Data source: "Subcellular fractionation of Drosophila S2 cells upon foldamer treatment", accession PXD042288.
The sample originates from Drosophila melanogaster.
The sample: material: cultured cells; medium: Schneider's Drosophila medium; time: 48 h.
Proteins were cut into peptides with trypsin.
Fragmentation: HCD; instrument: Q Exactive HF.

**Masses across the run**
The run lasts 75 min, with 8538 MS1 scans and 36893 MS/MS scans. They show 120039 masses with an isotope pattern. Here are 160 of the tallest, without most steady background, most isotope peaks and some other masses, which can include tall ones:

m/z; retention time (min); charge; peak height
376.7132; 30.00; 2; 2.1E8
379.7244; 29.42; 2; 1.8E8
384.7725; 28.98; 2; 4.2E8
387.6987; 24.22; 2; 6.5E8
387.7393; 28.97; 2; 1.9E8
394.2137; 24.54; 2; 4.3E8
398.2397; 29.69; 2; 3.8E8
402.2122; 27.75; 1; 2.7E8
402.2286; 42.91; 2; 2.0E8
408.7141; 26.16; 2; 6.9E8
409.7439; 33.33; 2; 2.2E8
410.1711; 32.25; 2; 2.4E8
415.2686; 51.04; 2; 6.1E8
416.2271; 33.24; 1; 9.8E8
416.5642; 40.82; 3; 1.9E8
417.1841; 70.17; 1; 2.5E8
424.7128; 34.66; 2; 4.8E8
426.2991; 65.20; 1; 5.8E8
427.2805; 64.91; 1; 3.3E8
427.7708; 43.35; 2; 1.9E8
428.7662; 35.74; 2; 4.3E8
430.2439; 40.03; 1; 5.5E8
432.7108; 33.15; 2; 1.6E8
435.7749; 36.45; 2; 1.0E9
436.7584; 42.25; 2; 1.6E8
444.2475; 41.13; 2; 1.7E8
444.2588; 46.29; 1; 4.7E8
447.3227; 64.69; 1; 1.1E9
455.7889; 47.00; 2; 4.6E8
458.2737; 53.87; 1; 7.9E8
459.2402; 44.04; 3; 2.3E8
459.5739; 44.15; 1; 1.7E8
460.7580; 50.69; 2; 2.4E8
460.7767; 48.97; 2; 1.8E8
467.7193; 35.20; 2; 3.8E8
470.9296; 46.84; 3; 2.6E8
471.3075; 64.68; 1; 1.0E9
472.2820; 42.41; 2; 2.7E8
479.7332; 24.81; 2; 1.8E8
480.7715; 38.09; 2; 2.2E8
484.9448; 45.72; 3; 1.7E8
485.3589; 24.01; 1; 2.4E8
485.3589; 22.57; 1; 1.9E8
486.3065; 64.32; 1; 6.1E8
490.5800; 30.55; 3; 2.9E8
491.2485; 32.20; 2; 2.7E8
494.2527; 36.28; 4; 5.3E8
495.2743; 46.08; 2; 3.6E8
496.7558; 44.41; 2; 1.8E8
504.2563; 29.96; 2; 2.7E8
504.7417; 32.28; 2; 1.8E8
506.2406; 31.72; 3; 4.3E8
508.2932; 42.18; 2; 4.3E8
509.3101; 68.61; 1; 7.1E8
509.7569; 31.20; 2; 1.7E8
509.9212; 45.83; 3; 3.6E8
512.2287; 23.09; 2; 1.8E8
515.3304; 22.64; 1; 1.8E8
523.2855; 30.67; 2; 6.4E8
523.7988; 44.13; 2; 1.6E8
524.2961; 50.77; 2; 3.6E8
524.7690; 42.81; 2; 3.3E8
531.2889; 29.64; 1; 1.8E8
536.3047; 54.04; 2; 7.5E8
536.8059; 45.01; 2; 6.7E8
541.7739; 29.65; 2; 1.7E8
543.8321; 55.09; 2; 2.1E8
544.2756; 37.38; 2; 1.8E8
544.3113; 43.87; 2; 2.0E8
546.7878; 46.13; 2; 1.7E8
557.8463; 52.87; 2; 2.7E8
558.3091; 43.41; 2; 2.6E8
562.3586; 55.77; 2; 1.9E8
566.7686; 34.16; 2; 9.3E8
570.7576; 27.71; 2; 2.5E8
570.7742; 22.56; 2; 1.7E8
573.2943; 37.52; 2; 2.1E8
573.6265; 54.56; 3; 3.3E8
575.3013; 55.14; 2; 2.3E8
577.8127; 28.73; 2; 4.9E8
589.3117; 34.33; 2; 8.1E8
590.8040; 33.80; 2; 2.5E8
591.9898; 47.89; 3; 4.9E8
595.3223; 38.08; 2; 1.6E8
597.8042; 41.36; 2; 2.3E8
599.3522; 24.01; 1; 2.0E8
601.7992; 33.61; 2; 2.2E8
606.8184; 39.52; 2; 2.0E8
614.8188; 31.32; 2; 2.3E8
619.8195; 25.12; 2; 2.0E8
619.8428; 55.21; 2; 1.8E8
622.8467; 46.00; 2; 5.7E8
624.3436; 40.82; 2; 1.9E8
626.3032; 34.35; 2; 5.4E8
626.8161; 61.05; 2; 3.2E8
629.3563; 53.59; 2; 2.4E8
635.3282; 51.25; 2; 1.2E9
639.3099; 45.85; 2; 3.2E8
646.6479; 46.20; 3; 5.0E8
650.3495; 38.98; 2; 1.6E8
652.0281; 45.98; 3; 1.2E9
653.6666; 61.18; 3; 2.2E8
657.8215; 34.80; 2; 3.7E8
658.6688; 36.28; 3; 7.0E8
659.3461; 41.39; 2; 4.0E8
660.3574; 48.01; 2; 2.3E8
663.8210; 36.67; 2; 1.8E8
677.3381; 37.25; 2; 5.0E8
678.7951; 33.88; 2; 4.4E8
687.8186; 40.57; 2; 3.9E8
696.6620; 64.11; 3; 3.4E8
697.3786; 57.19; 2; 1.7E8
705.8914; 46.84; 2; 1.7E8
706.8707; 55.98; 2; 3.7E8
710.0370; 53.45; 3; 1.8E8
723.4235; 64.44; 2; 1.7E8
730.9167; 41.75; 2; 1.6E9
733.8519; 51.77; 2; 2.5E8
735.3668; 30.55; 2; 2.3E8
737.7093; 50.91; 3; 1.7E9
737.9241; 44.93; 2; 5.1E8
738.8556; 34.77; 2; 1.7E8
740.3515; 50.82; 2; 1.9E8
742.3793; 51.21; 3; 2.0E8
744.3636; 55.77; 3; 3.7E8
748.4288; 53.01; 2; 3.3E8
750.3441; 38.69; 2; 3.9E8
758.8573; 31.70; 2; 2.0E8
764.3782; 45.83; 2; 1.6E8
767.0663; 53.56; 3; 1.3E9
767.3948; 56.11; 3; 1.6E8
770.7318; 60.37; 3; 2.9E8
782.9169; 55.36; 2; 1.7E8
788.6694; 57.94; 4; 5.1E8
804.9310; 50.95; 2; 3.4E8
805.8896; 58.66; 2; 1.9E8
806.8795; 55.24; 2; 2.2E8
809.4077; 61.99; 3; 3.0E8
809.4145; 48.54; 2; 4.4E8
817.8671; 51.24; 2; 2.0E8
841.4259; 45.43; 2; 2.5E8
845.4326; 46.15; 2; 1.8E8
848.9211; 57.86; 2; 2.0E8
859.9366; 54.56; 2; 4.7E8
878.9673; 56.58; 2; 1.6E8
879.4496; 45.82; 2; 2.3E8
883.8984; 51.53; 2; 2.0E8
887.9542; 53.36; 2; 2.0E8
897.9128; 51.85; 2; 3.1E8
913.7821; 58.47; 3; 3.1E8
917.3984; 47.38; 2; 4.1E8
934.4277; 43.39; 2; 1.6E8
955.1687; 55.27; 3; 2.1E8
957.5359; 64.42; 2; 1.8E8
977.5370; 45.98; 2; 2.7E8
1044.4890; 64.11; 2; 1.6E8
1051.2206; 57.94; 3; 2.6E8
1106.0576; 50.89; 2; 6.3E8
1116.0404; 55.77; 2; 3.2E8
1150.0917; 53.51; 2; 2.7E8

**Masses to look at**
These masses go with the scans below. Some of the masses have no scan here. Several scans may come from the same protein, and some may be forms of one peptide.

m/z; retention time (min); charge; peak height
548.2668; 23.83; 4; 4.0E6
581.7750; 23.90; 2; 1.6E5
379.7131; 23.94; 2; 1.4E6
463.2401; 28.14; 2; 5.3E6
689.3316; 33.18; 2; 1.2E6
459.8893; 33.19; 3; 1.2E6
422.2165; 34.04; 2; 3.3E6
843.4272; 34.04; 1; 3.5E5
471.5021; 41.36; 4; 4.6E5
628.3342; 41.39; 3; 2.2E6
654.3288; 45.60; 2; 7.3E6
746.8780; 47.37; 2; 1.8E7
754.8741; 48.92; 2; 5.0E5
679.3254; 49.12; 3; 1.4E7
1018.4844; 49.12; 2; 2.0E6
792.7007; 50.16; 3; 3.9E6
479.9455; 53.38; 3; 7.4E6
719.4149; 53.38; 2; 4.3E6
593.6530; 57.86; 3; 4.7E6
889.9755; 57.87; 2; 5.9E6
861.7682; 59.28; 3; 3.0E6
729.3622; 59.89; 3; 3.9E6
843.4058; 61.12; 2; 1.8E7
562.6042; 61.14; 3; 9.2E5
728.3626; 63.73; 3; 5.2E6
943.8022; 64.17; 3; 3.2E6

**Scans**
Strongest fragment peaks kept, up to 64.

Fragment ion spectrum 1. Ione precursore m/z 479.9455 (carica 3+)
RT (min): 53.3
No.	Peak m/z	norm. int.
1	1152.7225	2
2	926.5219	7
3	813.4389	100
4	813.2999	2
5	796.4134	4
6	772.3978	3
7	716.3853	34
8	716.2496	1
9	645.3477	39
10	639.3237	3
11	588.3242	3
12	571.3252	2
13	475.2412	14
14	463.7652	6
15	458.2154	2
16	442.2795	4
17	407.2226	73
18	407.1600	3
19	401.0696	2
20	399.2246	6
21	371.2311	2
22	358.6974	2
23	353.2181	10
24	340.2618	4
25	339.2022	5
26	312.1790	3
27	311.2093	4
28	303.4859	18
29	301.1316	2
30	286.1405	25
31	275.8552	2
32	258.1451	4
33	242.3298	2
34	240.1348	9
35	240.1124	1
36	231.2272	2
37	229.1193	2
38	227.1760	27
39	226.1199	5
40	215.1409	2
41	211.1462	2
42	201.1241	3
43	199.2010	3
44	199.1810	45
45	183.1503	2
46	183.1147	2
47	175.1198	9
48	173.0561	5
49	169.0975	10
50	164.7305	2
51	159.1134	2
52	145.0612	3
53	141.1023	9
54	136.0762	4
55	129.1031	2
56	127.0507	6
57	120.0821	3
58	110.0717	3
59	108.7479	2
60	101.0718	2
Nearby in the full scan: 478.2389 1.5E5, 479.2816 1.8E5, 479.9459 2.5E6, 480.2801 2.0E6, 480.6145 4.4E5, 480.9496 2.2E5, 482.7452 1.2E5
Annotated peaks: {"y1": 175.1198, "y2": 312.1790, "y3": 475.2412, "y4": 588.3242, "y5": 645.3477, "y6": 716.3853, "y6++": 358.6974, "y7": 813.4389, "y7++": 407.2226, "y8": 926.5219, "y8++": 463.7652, "b2": 173.0561, "b3": 286.1405, "b4": 399.2246, "y3-NH3": 458.2154, "y7-NH3": 796.4134, "a2": 145.0612, "a3": 258.1451, "a4": 371.2311, "int. PA-CO": 141.1023, "int. PA": 169.0975, "int. IP-CO": 183.1503, "int. LI-CO": 199.1810, "int. DL-CO": 201.1241, "int. IP": 211.1462, "int. PAG": 226.1199, "int. LI": 227.1760, "int. DL": 229.1193, "int. YH": 301.1316, "int. IPAG": 339.2022, "int. LII": 340.2618, "int. PAGIYH": 639.3237, "imm. H": 110.0717, "imm. Y": 136.0762}
First choice: GDLIIIPAGIYHR 0.99

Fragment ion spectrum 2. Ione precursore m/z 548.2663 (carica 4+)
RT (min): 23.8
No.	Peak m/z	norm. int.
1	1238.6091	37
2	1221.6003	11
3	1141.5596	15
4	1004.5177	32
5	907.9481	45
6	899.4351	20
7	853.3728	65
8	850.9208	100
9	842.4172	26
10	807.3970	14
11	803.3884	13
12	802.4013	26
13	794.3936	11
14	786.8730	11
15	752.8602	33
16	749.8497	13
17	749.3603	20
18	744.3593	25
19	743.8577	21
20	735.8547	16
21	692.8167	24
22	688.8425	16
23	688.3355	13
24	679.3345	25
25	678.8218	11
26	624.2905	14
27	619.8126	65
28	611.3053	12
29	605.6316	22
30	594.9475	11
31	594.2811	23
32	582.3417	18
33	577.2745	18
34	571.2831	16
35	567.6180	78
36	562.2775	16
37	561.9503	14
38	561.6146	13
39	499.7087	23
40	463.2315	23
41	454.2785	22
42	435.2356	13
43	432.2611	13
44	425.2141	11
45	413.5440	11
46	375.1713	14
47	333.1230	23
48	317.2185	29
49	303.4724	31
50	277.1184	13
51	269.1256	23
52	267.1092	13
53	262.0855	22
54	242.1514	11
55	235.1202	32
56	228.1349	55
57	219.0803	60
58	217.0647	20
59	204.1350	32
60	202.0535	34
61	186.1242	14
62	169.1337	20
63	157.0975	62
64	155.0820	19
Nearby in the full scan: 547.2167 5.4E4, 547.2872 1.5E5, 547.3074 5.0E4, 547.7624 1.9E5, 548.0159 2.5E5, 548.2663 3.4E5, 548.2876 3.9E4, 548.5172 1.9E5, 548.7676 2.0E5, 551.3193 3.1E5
Annotated peaks: no ion series assigned
First choice: not identified

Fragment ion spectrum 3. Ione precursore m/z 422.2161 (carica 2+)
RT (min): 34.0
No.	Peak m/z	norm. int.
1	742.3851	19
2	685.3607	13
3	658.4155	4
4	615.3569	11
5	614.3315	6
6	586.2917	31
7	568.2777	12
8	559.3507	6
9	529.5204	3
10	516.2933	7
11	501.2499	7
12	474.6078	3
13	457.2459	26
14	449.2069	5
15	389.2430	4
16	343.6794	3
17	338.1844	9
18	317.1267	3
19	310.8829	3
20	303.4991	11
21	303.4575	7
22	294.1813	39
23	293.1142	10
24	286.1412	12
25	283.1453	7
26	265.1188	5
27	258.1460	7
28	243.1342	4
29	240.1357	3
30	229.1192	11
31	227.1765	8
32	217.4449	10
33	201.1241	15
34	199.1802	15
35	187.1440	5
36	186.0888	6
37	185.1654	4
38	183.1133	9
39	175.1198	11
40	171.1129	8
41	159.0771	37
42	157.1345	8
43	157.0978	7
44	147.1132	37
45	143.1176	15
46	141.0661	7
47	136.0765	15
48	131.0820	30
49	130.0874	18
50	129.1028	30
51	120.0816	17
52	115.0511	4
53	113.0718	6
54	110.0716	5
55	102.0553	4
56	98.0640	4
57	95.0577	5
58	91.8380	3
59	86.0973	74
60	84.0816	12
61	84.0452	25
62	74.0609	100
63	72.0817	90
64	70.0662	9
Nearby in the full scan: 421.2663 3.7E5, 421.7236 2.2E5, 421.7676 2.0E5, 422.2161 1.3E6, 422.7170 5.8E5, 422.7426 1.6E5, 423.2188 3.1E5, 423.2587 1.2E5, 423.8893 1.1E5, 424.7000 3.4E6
Annotated peaks: {"y1": 147.1132, "y2": 294.1813, "y3": 457.2459, "y4": 586.2917, "y5": 685.3607, "y6": 742.3851, "b2": 159.0771, "b3": 258.1460, "y1-H2O": 129.1028, "y1-NH3": 130.0874, "y4-H2O": 568.2777, "b2-H2O": 141.0661, "b3-H2O": 240.1357, "a1": 74.0609, "a2": 131.0820, "int. GV": 157.0978, "int. VE-CO": 201.1241, "int. VE": 229.1192, "int. EY-CO": 265.1188, "int. GVE": 286.1412, "int. EY": 293.1142, "int. GVEY": 449.2069, "imm. V": 72.0817, "imm. E-H2O": 84.0452, "imm. K-NH3": 84.0816, "imm. E": 102.0553, "imm. F": 120.0816, "imm. Y": 136.0765}
First choice: TGVEYFK 0.99

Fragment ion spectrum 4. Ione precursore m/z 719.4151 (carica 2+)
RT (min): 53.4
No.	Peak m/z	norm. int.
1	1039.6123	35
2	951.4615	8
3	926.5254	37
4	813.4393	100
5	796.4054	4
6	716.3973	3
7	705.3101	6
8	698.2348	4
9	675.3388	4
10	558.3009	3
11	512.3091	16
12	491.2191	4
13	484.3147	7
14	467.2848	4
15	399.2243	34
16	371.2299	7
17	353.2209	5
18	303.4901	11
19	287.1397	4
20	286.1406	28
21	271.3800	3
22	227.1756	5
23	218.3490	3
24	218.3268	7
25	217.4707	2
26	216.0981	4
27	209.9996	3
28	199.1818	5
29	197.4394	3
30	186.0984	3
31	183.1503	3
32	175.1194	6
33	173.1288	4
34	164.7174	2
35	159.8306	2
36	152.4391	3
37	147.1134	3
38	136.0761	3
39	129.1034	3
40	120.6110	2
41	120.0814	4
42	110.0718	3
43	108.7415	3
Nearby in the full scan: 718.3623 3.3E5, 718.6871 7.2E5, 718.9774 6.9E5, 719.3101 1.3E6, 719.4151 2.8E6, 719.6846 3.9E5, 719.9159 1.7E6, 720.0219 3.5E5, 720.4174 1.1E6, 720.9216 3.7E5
Same neutral mass as scan 1, at another charge and at about the same time. The peaks in common include that scan's b3, b4, y1, y7 and y8.
Annotated peaks: {"y1": 175.1194, "y7": 813.4393, "y8": 926.5254, "y9": 1039.6123, "b3": 286.1406, "b4": 399.2243, "b5": 512.3091, "y7-NH3": 796.4054, "a4": 371.2299, "a5": 484.3147, "int. LI-CO": 199.1818, "int. LI": 227.1756, "imm. H": 110.0718, "imm. Y": 136.0761}
First choice: GDLIIIPAGIYHR 0.99

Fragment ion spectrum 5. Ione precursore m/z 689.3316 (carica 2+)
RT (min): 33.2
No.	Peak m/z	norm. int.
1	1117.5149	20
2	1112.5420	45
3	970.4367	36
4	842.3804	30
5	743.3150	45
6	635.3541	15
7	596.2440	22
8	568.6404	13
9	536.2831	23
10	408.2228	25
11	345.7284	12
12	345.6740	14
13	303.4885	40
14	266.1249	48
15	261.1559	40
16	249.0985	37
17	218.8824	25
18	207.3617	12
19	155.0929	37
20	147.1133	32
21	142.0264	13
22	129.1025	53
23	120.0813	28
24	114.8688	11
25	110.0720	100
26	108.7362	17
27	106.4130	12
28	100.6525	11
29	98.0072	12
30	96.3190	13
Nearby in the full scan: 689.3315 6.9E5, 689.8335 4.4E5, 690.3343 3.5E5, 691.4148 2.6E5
Annotated peaks: {"y1": 147.1133, "y2": 261.1559, "y3": 408.2228, "y4": 536.2831, "y5": 635.3541, "y9": 1112.5420, "b2": 266.1249, "b5": 596.2440, "b6": 743.3150, "b7": 842.3804, "b8": 970.4367, "b9": 1117.5149, "y1-H2O": 129.1025, "b2-NH3": 249.0985, "imm. H": 110.0720, "imm. F": 120.0813}
First choice: HQSENFVQFNK 0.99

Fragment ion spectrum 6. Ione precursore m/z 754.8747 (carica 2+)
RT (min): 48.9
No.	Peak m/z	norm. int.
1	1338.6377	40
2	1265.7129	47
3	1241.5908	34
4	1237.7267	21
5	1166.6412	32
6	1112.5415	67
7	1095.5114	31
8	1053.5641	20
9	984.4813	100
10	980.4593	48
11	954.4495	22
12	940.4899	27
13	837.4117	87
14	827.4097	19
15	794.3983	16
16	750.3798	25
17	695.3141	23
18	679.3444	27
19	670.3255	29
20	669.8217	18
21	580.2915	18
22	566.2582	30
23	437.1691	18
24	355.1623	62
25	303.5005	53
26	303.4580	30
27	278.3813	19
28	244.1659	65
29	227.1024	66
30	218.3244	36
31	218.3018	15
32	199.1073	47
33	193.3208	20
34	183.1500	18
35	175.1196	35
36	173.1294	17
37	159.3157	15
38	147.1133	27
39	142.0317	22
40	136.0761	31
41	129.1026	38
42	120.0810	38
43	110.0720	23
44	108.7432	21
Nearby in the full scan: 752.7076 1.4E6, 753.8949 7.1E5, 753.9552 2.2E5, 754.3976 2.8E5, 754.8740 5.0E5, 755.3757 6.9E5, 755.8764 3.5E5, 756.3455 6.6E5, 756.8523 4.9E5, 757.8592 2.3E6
Annotated peaks: {"y1": 175.1196, "y4": 566.2582, "y5": 679.3444, "y6": 750.3798, "y7": 837.4117, "y8": 984.4813, "y9": 1112.5415, "y10": 1241.5908, "y11": 1338.6377, "y11++": 669.8217, "y9-NH3": 1095.5114, "int. PEQ": 355.1623, "imm. F": 120.0810, "y11++ 13C": 670.3255}
First choice: VAPEQFSALM[Dioxidation]EVR 0.85 / something unlisted 0.15

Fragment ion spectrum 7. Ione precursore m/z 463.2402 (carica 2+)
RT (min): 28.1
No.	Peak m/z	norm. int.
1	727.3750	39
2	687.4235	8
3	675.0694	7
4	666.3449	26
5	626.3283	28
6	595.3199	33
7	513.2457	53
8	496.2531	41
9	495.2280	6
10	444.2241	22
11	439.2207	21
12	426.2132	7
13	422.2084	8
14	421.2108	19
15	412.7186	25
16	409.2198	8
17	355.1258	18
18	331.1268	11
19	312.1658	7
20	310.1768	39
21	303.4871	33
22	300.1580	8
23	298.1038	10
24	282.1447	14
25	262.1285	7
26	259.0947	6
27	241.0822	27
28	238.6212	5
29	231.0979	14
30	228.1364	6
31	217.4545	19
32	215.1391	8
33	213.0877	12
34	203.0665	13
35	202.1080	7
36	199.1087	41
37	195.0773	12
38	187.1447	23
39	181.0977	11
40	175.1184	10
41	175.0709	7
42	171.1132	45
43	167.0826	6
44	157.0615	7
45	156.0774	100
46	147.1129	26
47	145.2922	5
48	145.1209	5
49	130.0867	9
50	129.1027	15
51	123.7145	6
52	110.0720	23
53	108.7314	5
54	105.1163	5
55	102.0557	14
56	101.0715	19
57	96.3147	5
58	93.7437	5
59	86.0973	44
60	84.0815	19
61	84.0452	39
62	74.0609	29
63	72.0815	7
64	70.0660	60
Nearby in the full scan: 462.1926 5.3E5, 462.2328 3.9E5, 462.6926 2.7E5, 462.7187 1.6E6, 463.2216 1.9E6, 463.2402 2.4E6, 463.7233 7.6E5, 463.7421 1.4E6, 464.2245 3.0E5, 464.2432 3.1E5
Annotated peaks: {"y1": 156.0774, "y3": 312.1658, "y4": 426.2132, "y5": 513.2457, "y6": 626.3283, "y7": 727.3750, "y8++": 412.7186, "b2": 199.1087, "b3": 300.1580, "y5-H2O": 495.2280, "b2-H2O": 181.0977, "b3-H2O": 282.1447, "a1": 74.0609, "a2": 171.1132, "int. TI-CO": 187.1447, "int. TI": 215.1391, "imm. P": 70.0660, "imm. V": 72.0815, "imm. L/I": 86.0973, "imm. H": 110.0720}
First choice: TPTISNGVH 0.99

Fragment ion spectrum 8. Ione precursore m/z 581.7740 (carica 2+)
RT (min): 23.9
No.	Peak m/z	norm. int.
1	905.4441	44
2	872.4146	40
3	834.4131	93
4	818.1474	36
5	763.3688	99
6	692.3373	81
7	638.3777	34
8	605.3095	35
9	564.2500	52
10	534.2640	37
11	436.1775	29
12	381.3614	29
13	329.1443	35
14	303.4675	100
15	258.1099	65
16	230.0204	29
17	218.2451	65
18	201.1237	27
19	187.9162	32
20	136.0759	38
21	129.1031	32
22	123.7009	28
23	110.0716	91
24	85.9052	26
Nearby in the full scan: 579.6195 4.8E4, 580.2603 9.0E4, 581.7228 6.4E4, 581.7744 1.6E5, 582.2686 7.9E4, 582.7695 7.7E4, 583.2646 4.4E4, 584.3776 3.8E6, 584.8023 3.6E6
Annotated peaks: {"y5": 534.2640, "y6": 605.3095, "y7": 692.3373, "y8": 763.3688, "y9": 834.4131, "y10": 905.4441, "b3": 258.1099, "b4": 329.1443}
First choice: DAAAAASASASNR 0.99

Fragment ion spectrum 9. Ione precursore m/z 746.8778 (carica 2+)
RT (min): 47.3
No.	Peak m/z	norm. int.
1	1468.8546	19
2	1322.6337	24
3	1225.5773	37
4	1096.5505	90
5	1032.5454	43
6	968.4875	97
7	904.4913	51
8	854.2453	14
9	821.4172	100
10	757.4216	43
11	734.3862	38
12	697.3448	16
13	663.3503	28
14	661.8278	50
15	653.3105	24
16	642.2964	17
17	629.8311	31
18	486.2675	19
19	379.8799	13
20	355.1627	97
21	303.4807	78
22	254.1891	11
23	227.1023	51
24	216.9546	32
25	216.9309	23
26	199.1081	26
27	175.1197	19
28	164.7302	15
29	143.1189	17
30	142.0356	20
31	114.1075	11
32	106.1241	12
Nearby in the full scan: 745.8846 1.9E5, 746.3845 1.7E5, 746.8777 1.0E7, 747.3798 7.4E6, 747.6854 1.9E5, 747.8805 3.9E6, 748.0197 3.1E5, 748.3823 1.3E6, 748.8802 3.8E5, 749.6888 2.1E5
Against scan 6, this peptide measures about 15.99 Da lighter. Shared peaks include that scan's y1. Shifted by that mass: that scan's y5 to 663.3503, y6 to 734.3862, y7 to 821.4172, y8 to 968.4875, y9 to 1096.5505.
Annotated peaks: {"y1": 175.1197, "y5": 663.3503, "y6": 734.3862, "y7": 821.4172, "y8": 968.4875, "y9": 1096.5505, "y10": 1225.5773, "y11": 1322.6337, "y11++": 661.8278, "y12++": 697.3448, "y4-CH4SO": 486.2675, "y7-CH4SO": 757.4216, "y8-CH4SO": 904.4913, "y9-CH4SO": 1032.5454, "y11-NH3++": 653.3105, "a2": 143.1189, "int. PE-CO": 199.1081, "int. PE": 227.1023, "int. PEQ": 355.1627}
First choice: VAPEQFSALM[Oxidation]EVR 0.99

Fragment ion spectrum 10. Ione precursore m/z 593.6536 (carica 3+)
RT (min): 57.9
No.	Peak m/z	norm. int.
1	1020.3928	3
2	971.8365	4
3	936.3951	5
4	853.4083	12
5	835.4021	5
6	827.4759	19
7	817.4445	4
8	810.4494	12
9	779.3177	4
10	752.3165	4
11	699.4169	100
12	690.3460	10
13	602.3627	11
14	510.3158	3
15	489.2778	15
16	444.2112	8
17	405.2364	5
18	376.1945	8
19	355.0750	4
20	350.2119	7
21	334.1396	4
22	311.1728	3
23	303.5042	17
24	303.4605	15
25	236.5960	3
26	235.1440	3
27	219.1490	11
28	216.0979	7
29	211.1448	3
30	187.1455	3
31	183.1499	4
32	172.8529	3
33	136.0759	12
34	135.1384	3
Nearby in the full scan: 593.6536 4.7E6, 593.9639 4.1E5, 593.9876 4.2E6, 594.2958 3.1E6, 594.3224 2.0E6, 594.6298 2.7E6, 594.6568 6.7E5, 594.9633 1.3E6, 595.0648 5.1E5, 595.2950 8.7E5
Annotated peaks: {"y3": 376.1945, "y4": 489.2778, "y5": 602.3627, "y6": 699.4169, "y6++": 350.2119, "y7": 827.4759, "b6": 690.3460, "b7": 853.4083, "y7-NH3": 810.4494, "y7-H2O++": 405.2364, "b7-H2O": 835.4021, "a2": 219.1490, "int. PL-CO": 183.1499, "int. PL": 211.1448, "int. SQ": 216.0979, "int. SQLD": 444.2112, "imm. Y": 136.0759}
First choice: FVSQLDYVQPLLNSR 0.99

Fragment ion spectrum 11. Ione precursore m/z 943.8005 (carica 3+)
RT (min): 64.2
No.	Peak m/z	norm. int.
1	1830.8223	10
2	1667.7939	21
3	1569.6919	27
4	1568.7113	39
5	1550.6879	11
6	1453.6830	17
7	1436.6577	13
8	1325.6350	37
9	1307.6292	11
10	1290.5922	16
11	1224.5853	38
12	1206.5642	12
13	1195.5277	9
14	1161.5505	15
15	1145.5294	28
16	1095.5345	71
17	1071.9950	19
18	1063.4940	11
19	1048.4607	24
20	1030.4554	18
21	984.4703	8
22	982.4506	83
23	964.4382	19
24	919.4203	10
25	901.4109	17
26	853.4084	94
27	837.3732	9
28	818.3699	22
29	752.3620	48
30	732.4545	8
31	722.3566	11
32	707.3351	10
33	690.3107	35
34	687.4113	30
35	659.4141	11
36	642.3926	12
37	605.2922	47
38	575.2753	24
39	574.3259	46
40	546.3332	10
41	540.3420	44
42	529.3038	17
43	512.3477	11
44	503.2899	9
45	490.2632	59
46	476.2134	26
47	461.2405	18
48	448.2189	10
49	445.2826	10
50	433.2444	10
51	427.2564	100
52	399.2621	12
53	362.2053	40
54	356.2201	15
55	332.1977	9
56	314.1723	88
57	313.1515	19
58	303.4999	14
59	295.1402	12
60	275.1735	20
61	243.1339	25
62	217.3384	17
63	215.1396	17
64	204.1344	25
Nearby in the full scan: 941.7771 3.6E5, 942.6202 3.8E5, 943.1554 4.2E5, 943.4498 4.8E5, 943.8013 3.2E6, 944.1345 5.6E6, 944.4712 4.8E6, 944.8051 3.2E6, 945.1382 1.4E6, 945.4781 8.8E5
Annotated peaks: {"y2": 204.1344, "y3": 275.1735, "y4": 362.2053, "y5": 433.2444, "y6": 490.2632, "y7": 605.2922, "y8": 752.3620, "y9": 853.4084, "y10": 982.4506, "y11": 1095.5345, "y12": 1224.5853, "y13": 1325.6350, "y14": 1453.6830, "y15": 1568.7113, "y16": 1667.7939, "y20++": 1071.9950, "y21++": 1145.5294, "b3": 314.1723, "b4": 427.2564, "b5": 540.3420, "b6": 687.4113, "y10-H2O": 964.4382, "y12-H2O": 1206.5642, "y13-H2O": 1307.6292, "y14-NH3": 1436.6577, "y15-H2O": 1550.6879, "y20-NH3++": 1063.4940, "a4": 399.2621, "a5": 512.3477, "a6": 659.4141, "int. IE-CO": 215.1396, "int. IE": 243.1339, "int. PSQ-H2O": 295.1402, "int. PSQ": 313.1515, "int. IEI": 356.2201, "int. PSQY": 476.2134, "int. EILF": 503.2899, "int. PSQYVD": 690.3107}
First choice: AIEILFPSQYVDQTELETFDGASAGK 0.99

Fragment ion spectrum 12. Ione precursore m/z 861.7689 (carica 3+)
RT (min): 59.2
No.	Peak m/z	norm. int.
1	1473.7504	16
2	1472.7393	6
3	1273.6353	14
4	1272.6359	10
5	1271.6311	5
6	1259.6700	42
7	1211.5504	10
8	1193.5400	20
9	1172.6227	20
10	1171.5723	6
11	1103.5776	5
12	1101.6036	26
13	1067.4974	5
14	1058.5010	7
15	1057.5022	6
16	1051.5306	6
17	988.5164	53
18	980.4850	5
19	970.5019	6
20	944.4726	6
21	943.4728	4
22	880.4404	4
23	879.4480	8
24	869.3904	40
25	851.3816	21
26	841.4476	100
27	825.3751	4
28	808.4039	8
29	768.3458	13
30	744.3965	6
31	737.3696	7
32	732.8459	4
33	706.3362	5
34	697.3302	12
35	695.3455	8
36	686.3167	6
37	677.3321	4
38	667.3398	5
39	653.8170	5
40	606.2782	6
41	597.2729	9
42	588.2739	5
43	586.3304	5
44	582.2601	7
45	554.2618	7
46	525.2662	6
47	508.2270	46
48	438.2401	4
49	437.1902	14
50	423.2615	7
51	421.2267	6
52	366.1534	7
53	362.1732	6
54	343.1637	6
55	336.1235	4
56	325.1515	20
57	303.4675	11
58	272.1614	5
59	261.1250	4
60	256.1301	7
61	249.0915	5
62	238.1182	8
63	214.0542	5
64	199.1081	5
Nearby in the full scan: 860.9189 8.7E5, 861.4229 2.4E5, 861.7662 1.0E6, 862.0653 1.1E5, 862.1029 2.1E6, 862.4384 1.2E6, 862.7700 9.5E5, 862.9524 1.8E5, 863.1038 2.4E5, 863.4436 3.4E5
Annotated peaks: {"y3": 423.2615, "y4": 586.3304, "y6": 744.3965, "y7": 841.4476, "y7++": 421.2267, "y8": 988.5164, "y9": 1101.6036, "y11": 1259.6700, "b3": 366.1534, "b4": 437.1902, "b5": 508.2270, "b7": 768.3458, "b8": 869.3904, "b10": 1067.4974, "b12": 1211.5504, "b12++": 606.2782, "b14++": 706.3362, "y8-H2O": 970.5019, "b8-H2O": 851.3816, "b12-H2O": 1193.5400, "b12-H2O++": 597.2729, "b13-H2O++": 653.8170, "b14-H2O++": 697.3302, "b15-H2O++": 732.8459, "int. TP": 199.1081, "int. PTG-H2O": 238.1182, "int. PTG": 256.1301, "int. PY": 261.1250, "int. ISA": 272.1614, "int. PTGS": 343.1637, "int. PYT": 362.1732, "int. PGTYY": 582.2601, "int. PGTYYL": 695.3455}
First choice: NNHAAPYTPTGSISALFPGTYYLK 0.99

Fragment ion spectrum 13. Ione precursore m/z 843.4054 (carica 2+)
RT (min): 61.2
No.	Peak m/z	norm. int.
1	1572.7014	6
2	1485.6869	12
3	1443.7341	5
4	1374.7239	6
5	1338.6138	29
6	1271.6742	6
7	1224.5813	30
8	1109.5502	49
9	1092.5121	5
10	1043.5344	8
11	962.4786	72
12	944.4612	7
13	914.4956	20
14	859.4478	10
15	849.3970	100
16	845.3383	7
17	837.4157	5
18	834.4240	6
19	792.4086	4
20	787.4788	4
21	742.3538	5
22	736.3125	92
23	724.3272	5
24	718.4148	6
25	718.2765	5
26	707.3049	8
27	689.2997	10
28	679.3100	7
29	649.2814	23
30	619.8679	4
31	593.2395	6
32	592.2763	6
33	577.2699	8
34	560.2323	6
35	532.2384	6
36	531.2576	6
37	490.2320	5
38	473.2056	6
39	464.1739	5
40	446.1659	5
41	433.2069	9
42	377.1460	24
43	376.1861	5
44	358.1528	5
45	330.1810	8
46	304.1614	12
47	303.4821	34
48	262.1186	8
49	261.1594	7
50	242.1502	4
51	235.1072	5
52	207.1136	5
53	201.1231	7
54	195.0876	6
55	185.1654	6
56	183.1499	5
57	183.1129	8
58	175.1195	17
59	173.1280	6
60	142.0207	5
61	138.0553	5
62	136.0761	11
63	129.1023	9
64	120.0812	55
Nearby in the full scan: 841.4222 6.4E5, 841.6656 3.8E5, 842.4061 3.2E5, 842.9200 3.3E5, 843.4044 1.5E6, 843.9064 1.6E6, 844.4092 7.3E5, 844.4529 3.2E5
Annotated peaks: {"y1": 175.1195, "y2": 304.1614, "y3": 433.2069, "y5": 649.2814, "y6": 736.3125, "y7": 849.3970, "y8": 962.4786, "y9": 1109.5502, "y10": 1224.5813, "y11": 1338.6138, "y12": 1485.6869, "y13": 1572.7014, "b2": 201.1231, "b5": 577.2699, "b6": 724.3272, "b7": 837.4157, "y8-H2O": 944.4612, "y9-NH3": 1092.5121, "b2-H2O": 183.1129, "b3-H2O": 330.1810, "b5-NH3": 560.2323, "b6-NH3": 707.3049, "a2": 173.1280, "int. SF-CO": 207.1136, "int. SF": 235.1072, "int. FL": 261.1594, "int. FN": 262.1186, "int. DFL": 376.1861, "int. FND": 377.1460, "int. NDFL": 490.2320, "imm. F": 120.0812}
First choice: LSFNDFLLSSEEER 0.99

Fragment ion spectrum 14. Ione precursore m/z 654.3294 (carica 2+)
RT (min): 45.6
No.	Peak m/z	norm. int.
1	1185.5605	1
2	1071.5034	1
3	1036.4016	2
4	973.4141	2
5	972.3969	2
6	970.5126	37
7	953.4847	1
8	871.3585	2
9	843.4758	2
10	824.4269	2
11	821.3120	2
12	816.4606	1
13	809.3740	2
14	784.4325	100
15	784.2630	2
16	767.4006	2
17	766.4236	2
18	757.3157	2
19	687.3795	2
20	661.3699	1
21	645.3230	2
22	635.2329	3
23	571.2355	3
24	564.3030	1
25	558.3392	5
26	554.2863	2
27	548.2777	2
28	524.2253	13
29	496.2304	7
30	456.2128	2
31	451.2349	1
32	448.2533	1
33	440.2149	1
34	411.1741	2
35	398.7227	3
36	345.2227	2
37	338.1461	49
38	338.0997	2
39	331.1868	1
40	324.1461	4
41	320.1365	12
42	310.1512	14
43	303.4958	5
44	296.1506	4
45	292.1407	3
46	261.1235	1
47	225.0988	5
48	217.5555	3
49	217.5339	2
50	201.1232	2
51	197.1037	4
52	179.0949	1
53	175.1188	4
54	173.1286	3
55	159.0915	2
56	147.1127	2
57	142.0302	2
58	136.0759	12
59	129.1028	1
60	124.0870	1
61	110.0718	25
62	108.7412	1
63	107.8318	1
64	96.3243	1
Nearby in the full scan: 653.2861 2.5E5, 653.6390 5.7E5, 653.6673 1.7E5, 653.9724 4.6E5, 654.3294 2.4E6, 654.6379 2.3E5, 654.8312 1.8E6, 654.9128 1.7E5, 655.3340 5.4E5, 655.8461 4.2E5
Annotated peaks: {"y1": 175.1188, "y3": 345.2227, "y5": 558.3392, "y6": 687.3795, "y7": 784.4325, "y8": 970.5126, "y9++": 554.2863, "b3": 338.1461, "b4": 524.2253, "y7-H2O": 766.4236, "y7-NH3": 767.4006, "y8-NH3": 953.4847, "b3-H2O": 320.1365, "a3": 310.1512, "a4": 496.2304, "parent-H2O++": 645.3230, "int. SH-CO": 197.1037, "int. SH": 225.0988, "int. HW-CO": 296.1506, "int. HW": 324.1461, "int. PENV": 440.2149, "imm. H": 110.0718, "imm. W": 159.0915}
First choice: [Acetyl]-ASHWPENVGIR 0.99

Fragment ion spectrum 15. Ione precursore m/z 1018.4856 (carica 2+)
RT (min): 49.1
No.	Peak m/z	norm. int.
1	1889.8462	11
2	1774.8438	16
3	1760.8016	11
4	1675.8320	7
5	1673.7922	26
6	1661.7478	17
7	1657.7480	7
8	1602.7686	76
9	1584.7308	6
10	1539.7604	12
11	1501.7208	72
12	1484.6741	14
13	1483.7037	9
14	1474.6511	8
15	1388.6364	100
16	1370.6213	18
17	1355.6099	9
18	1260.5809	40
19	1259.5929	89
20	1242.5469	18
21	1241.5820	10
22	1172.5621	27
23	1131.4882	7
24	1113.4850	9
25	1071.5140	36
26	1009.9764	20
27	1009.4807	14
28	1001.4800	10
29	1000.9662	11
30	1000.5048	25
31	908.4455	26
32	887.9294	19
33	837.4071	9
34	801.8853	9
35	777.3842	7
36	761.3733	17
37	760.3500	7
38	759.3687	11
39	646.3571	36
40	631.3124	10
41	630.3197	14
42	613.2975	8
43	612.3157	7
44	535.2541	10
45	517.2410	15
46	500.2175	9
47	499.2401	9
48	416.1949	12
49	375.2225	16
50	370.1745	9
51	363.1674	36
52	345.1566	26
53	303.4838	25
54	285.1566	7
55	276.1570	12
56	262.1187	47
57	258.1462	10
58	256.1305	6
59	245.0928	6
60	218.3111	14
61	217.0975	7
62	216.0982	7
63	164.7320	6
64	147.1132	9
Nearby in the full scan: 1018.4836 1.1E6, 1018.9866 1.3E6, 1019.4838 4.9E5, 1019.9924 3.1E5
Annotated peaks: {"y1": 147.1132, "y2": 276.1570, "y3": 375.2225, "y5": 646.3571, "y6": 761.3733, "y7": 908.4455, "y8": 1071.5140, "y9": 1172.5621, "y10": 1259.5929, "y11": 1388.6364, "y12": 1501.7208, "y13": 1602.7686, "y13++": 801.8853, "y14": 1673.7922, "y14++": 837.4071, "y15": 1774.8438, "y15++": 887.9294, "b2": 262.1187, "b3": 363.1674, "b5": 535.2541, "b7": 777.3842, "b14": 1661.7478, "b15": 1760.8016, "b16": 1889.8462, "y2-H2O": 258.1462, "y10-H2O": 1241.5820, "y10-NH3": 1242.5469, "y11-H2O": 1370.6213, "y12-H2O": 1483.7037, "y12-NH3": 1484.6741, "b2-NH3": 245.0928, "b3-H2O": 345.1566, "b4-H2O": 416.1949, "b5-H2O": 517.2410, "b6-H2O": 630.3197, "b6-NH3": 631.3124, "b7-H2O": 759.3687, "b7-NH3": 760.3500, "parent-H2O++": 1009.4807, "parent-NH3++": 1009.9764, "int. NT": 216.0982}
First choice: FNTATLESTYFDRDVEK 0.99

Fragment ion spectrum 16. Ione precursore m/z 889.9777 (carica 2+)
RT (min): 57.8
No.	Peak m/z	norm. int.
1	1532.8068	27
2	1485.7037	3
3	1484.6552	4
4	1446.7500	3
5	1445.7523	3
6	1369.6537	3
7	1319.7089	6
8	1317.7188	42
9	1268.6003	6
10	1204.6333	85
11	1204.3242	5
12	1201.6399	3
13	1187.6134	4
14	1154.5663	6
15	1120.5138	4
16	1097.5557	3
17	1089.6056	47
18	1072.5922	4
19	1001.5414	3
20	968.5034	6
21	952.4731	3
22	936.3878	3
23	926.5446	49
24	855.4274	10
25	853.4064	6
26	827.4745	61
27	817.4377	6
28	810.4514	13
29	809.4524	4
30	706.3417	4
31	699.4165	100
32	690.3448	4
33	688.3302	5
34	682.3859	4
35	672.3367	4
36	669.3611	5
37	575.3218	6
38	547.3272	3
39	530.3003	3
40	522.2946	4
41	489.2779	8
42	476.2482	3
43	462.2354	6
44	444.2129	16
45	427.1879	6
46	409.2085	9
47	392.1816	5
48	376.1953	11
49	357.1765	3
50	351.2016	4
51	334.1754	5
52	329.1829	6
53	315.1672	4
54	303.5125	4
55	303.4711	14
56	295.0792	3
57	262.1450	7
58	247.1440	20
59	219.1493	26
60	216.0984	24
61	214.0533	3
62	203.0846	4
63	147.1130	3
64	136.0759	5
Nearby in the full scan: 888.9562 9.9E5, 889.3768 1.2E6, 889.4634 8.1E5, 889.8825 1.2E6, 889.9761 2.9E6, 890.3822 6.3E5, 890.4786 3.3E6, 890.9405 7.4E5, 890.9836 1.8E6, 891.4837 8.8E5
Same neutral mass as scan 10, at another charge and at about the same time. Recurring here: that scan's b6, b7, y3, y4, y6 and y7.
Annotated peaks: {"y3": 376.1953, "y4": 489.2779, "y6": 699.4165, "y7": 827.4745, "y8": 926.5446, "y9": 1089.6056, "y10": 1204.6333, "y11": 1317.7188, "y13": 1532.8068, "b2": 247.1440, "b3": 334.1754, "b4": 462.2354, "b5": 575.3218, "b6": 690.3448, "b7": 853.4064, "b8": 952.4731, "y6-NH3": 682.3859, "y7-NH3": 810.4514, "y10-NH3": 1187.6134, "b6-H2O": 672.3367, "a2": 219.1493, "a5": 547.3272, "int. SQ": 216.0984, "int. VSQ": 315.1672, "int. SQL": 329.1829, "int. QLD": 357.1765, "int. LDY": 392.1816, "imm. Y": 136.0759}
First choice: FVSQLDYVQPLLNSR 0.99

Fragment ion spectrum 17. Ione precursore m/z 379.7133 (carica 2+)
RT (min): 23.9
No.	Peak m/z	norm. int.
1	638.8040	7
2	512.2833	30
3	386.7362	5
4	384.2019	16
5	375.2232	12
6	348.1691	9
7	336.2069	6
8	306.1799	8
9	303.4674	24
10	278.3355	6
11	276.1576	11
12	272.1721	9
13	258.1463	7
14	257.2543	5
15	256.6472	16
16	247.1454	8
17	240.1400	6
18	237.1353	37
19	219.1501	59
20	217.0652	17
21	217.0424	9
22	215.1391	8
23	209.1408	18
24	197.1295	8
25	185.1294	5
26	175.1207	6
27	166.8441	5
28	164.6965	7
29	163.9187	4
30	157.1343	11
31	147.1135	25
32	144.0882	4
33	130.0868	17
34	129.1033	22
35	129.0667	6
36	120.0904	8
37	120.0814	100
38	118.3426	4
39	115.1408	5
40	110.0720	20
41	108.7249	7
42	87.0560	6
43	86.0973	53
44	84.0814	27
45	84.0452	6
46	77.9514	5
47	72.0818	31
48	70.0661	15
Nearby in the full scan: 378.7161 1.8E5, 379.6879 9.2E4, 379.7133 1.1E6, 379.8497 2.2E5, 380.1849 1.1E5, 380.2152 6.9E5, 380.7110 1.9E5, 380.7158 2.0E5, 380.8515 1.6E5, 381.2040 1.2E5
Annotated peaks: no ion series assigned
First choice: unidentified

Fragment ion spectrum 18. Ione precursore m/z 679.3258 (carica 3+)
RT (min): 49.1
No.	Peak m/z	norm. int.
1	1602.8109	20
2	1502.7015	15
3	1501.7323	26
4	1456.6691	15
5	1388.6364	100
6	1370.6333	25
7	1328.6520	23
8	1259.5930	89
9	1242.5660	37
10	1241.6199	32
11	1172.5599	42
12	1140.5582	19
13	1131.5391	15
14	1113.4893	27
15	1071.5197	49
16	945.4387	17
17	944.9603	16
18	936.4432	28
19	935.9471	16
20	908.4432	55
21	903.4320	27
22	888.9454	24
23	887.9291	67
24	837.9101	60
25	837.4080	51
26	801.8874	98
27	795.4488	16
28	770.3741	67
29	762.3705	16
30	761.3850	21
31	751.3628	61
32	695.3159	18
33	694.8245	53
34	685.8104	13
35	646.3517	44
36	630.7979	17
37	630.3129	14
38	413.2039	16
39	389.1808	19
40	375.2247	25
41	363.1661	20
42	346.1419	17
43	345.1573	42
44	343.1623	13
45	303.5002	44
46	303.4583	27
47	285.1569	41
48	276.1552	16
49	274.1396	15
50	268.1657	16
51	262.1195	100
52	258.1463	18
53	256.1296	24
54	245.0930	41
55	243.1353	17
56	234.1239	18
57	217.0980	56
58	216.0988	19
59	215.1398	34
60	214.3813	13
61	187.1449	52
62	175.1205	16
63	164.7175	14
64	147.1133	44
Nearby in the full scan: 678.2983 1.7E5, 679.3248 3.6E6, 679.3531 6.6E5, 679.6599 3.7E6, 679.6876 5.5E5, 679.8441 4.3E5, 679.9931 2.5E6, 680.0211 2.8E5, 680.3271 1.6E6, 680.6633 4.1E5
The same neutral mass as scan 15, in a different charge state and at about the same time. The peaks in common include scan 15's y8, y9, y10, y11, y12, y13++, y14++ and y15++.
Annotated peaks: {"y1": 147.1133, "y2": 276.1552, "y3": 375.2247, "y5": 646.3517, "y6": 761.3850, "y7": 908.4432, "y8": 1071.5197, "y9": 1172.5599, "y10": 1259.5930, "y11": 1388.6364, "y11++": 694.8245, "y12": 1501.7323, "y12++": 751.3628, "y13++": 801.8874, "y14++": 837.4080, "y15++": 887.9291, "y16++": 944.9603, "b2": 262.1195, "b3": 363.1661, "b16++": 945.4387, "y2-H2O": 258.1463, "y10-NH3": 1242.5660, "y11-H2O": 1370.6333, "y11-H2O++": 685.8104, "y16-H2O++": 935.9471, "b2-NH3": 245.0930, "b3-H2O": 345.1573, "b3-NH3": 346.1419, "a2": 234.1239, "int. TL-CO": 187.1449, "int. TL": 215.1398, "int. NT": 216.0988, "int. LE": 243.1353, "int. TAT-H2O": 256.1296, "int. TAT": 274.1396, "y14++ 13C": 837.9101, "y16-H2O++ 13C": 936.4432}
First choice: FNTATLESTYFDRDVEK 0.99
Likely also present: NGLLVPNSTTDEELQHLR, 3+, precursor 679.35. Ions: y1 175.1205, b3 285.1569, y6 795.4488, y10 1241.6199, y11 1328.6520

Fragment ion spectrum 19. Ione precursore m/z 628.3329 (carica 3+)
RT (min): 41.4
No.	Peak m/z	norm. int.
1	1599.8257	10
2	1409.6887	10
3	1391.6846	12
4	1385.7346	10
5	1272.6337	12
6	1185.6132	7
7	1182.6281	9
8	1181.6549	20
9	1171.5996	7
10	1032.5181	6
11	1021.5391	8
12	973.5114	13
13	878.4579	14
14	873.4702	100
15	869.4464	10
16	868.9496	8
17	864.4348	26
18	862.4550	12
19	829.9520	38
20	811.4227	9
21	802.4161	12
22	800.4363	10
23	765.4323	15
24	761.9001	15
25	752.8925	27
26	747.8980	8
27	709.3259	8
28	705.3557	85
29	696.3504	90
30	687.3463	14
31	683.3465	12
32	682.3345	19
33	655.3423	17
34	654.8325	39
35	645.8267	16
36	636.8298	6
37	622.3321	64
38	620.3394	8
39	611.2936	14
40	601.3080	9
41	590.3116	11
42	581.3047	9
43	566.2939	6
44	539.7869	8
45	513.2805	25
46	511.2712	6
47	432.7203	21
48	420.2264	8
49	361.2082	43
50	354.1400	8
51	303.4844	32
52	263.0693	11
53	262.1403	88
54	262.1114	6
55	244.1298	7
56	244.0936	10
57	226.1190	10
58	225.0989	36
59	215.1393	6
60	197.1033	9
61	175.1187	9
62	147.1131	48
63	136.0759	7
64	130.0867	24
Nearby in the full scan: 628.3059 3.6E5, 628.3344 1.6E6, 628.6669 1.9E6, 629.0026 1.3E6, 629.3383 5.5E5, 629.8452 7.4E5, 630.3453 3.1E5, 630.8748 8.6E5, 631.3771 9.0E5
Annotated peaks: {"y1": 147.1131, "y2": 262.1403, "y3": 361.2082, "y8": 862.4550, "y14++": 765.4323, "y15++": 829.9520, "y16++": 873.4702, "b2": 225.0989, "b3": 354.1400, "b9": 1021.5391, "b9++": 511.2712, "b10++": 539.7869, "b11++": 590.3116, "b12++": 654.8325, "b13++": 705.3557, "b14++": 761.9001, "b16++": 868.9496, "y1-NH3": 130.0867, "y2-H2O": 244.1298, "b11-H2O++": 581.3047, "b12-H2O++": 645.8267, "b13-H2O": 1391.6846, "b13-H2O++": 696.3504, "b14-H2O++": 752.8925, "a2": 197.1033, "parent-H2O+++": 622.3321, "int. TI": 215.1393, "b16++ 13C": 869.4464}
First choice: HSEIGRLEVGTETIVDK 0.99

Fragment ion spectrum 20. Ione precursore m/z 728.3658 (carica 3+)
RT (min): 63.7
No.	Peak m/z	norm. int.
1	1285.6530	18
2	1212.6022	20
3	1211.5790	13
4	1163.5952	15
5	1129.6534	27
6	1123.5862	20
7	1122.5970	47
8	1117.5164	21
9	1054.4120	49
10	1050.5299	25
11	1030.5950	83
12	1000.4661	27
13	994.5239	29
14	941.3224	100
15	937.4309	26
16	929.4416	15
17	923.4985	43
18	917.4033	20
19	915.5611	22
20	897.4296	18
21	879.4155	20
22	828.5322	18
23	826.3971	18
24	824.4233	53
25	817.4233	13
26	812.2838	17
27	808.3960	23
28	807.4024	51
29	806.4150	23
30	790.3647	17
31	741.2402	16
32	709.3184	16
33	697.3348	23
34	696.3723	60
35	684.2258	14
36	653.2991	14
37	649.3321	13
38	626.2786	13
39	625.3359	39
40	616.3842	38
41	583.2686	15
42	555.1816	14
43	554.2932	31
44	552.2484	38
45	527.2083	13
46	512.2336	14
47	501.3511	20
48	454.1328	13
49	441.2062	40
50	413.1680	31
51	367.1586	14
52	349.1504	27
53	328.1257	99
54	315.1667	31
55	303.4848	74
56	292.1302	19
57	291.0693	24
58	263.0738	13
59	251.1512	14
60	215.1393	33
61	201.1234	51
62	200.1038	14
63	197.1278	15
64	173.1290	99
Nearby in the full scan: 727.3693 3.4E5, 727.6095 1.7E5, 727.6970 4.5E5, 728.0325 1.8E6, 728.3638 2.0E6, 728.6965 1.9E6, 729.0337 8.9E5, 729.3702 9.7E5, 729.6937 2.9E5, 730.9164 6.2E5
Annotated peaks: {"y4": 552.2484, "y5": 653.2991, "y6": 790.3647, "y7": 937.4309, "y9": 1163.5952, "b4-NH3": 367.1586, "b9-H2O": 929.4416, "b10-H2O": 1000.4661, "b15-H2O++": 806.4150}
First choice: QPASLSTFDAILFHTPFC[+58.0055]K with an M+2 precursor 0.90

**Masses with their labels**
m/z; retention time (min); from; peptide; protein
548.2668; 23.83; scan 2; unknown; -
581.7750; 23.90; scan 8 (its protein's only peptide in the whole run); DAAAAASASASNR; mask (rests on one peptide)
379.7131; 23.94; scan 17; unknown; -
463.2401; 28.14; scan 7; TPTISNGVH; Hmgs
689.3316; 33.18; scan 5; HQSENFVQFNK; Adi1
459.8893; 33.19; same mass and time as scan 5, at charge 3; HQSENFVQFNK; Adi1
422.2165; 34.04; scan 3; TGVEYFK; Adi1
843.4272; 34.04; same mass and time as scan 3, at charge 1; TGVEYFK; Adi1
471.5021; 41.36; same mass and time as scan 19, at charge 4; HSEIGRLEVGTETIVDK; Hmgs
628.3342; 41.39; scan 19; HSEIGRLEVGTETIVDK; Hmgs
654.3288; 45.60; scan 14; [Acetyl]-ASHWPENVGIR; Hmgs
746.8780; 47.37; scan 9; VAPEQFSALM[Oxidation]EVR; Hmgs
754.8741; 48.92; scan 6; VAPEQFSALM[Dioxidation]EVR; Hmgs
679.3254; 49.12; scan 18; FNTATLESTYFDRDVEK; Hmgs
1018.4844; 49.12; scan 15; FNTATLESTYFDRDVEK; Hmgs
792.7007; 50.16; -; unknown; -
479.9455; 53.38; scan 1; GDLIIIPAGIYHR; Adi1
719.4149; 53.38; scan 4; GDLIIIPAGIYHR; Adi1
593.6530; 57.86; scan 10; FVSQLDYVQPLLNSR; Hmgs
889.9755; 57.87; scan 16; FVSQLDYVQPLLNSR; Hmgs
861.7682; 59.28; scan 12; NNHAAPYTPTGSISALFPGTYYLK; Hmgs
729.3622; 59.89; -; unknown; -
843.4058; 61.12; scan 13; LSFNDFLLSSEEER; Hmgs
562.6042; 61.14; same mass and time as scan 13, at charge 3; LSFNDFLLSSEEER; Hmgs
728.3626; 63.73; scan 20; QPASLSTFDAILFHTPFC[+58.0055]K with an M+2 precursor; Hmgs
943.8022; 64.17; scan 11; AIEILFPSQYVDQTELETFDGASAGK; Hmgs

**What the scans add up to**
- Scans 1, 3, 4 and 5: 3 peptides of Acireductone dioxygenase (Adi1, Q6AWN0). These scans cover residues 35-41, 123-135 and 175-185 of its 186 residues.
- Scans 6, 7, 9, 10, 11, 12, 13, 14, 15, 16, 18, 19 and 20: 10 peptides of Hydroxymethylglutaryl-CoA synthase (Hmgs, Q7K4Q9). These scans cover residues 2-38, 76-92, 242-260, 269-282, 292-308, 389-403, 406-418, 421-444 and 457-465 of its 465 residues.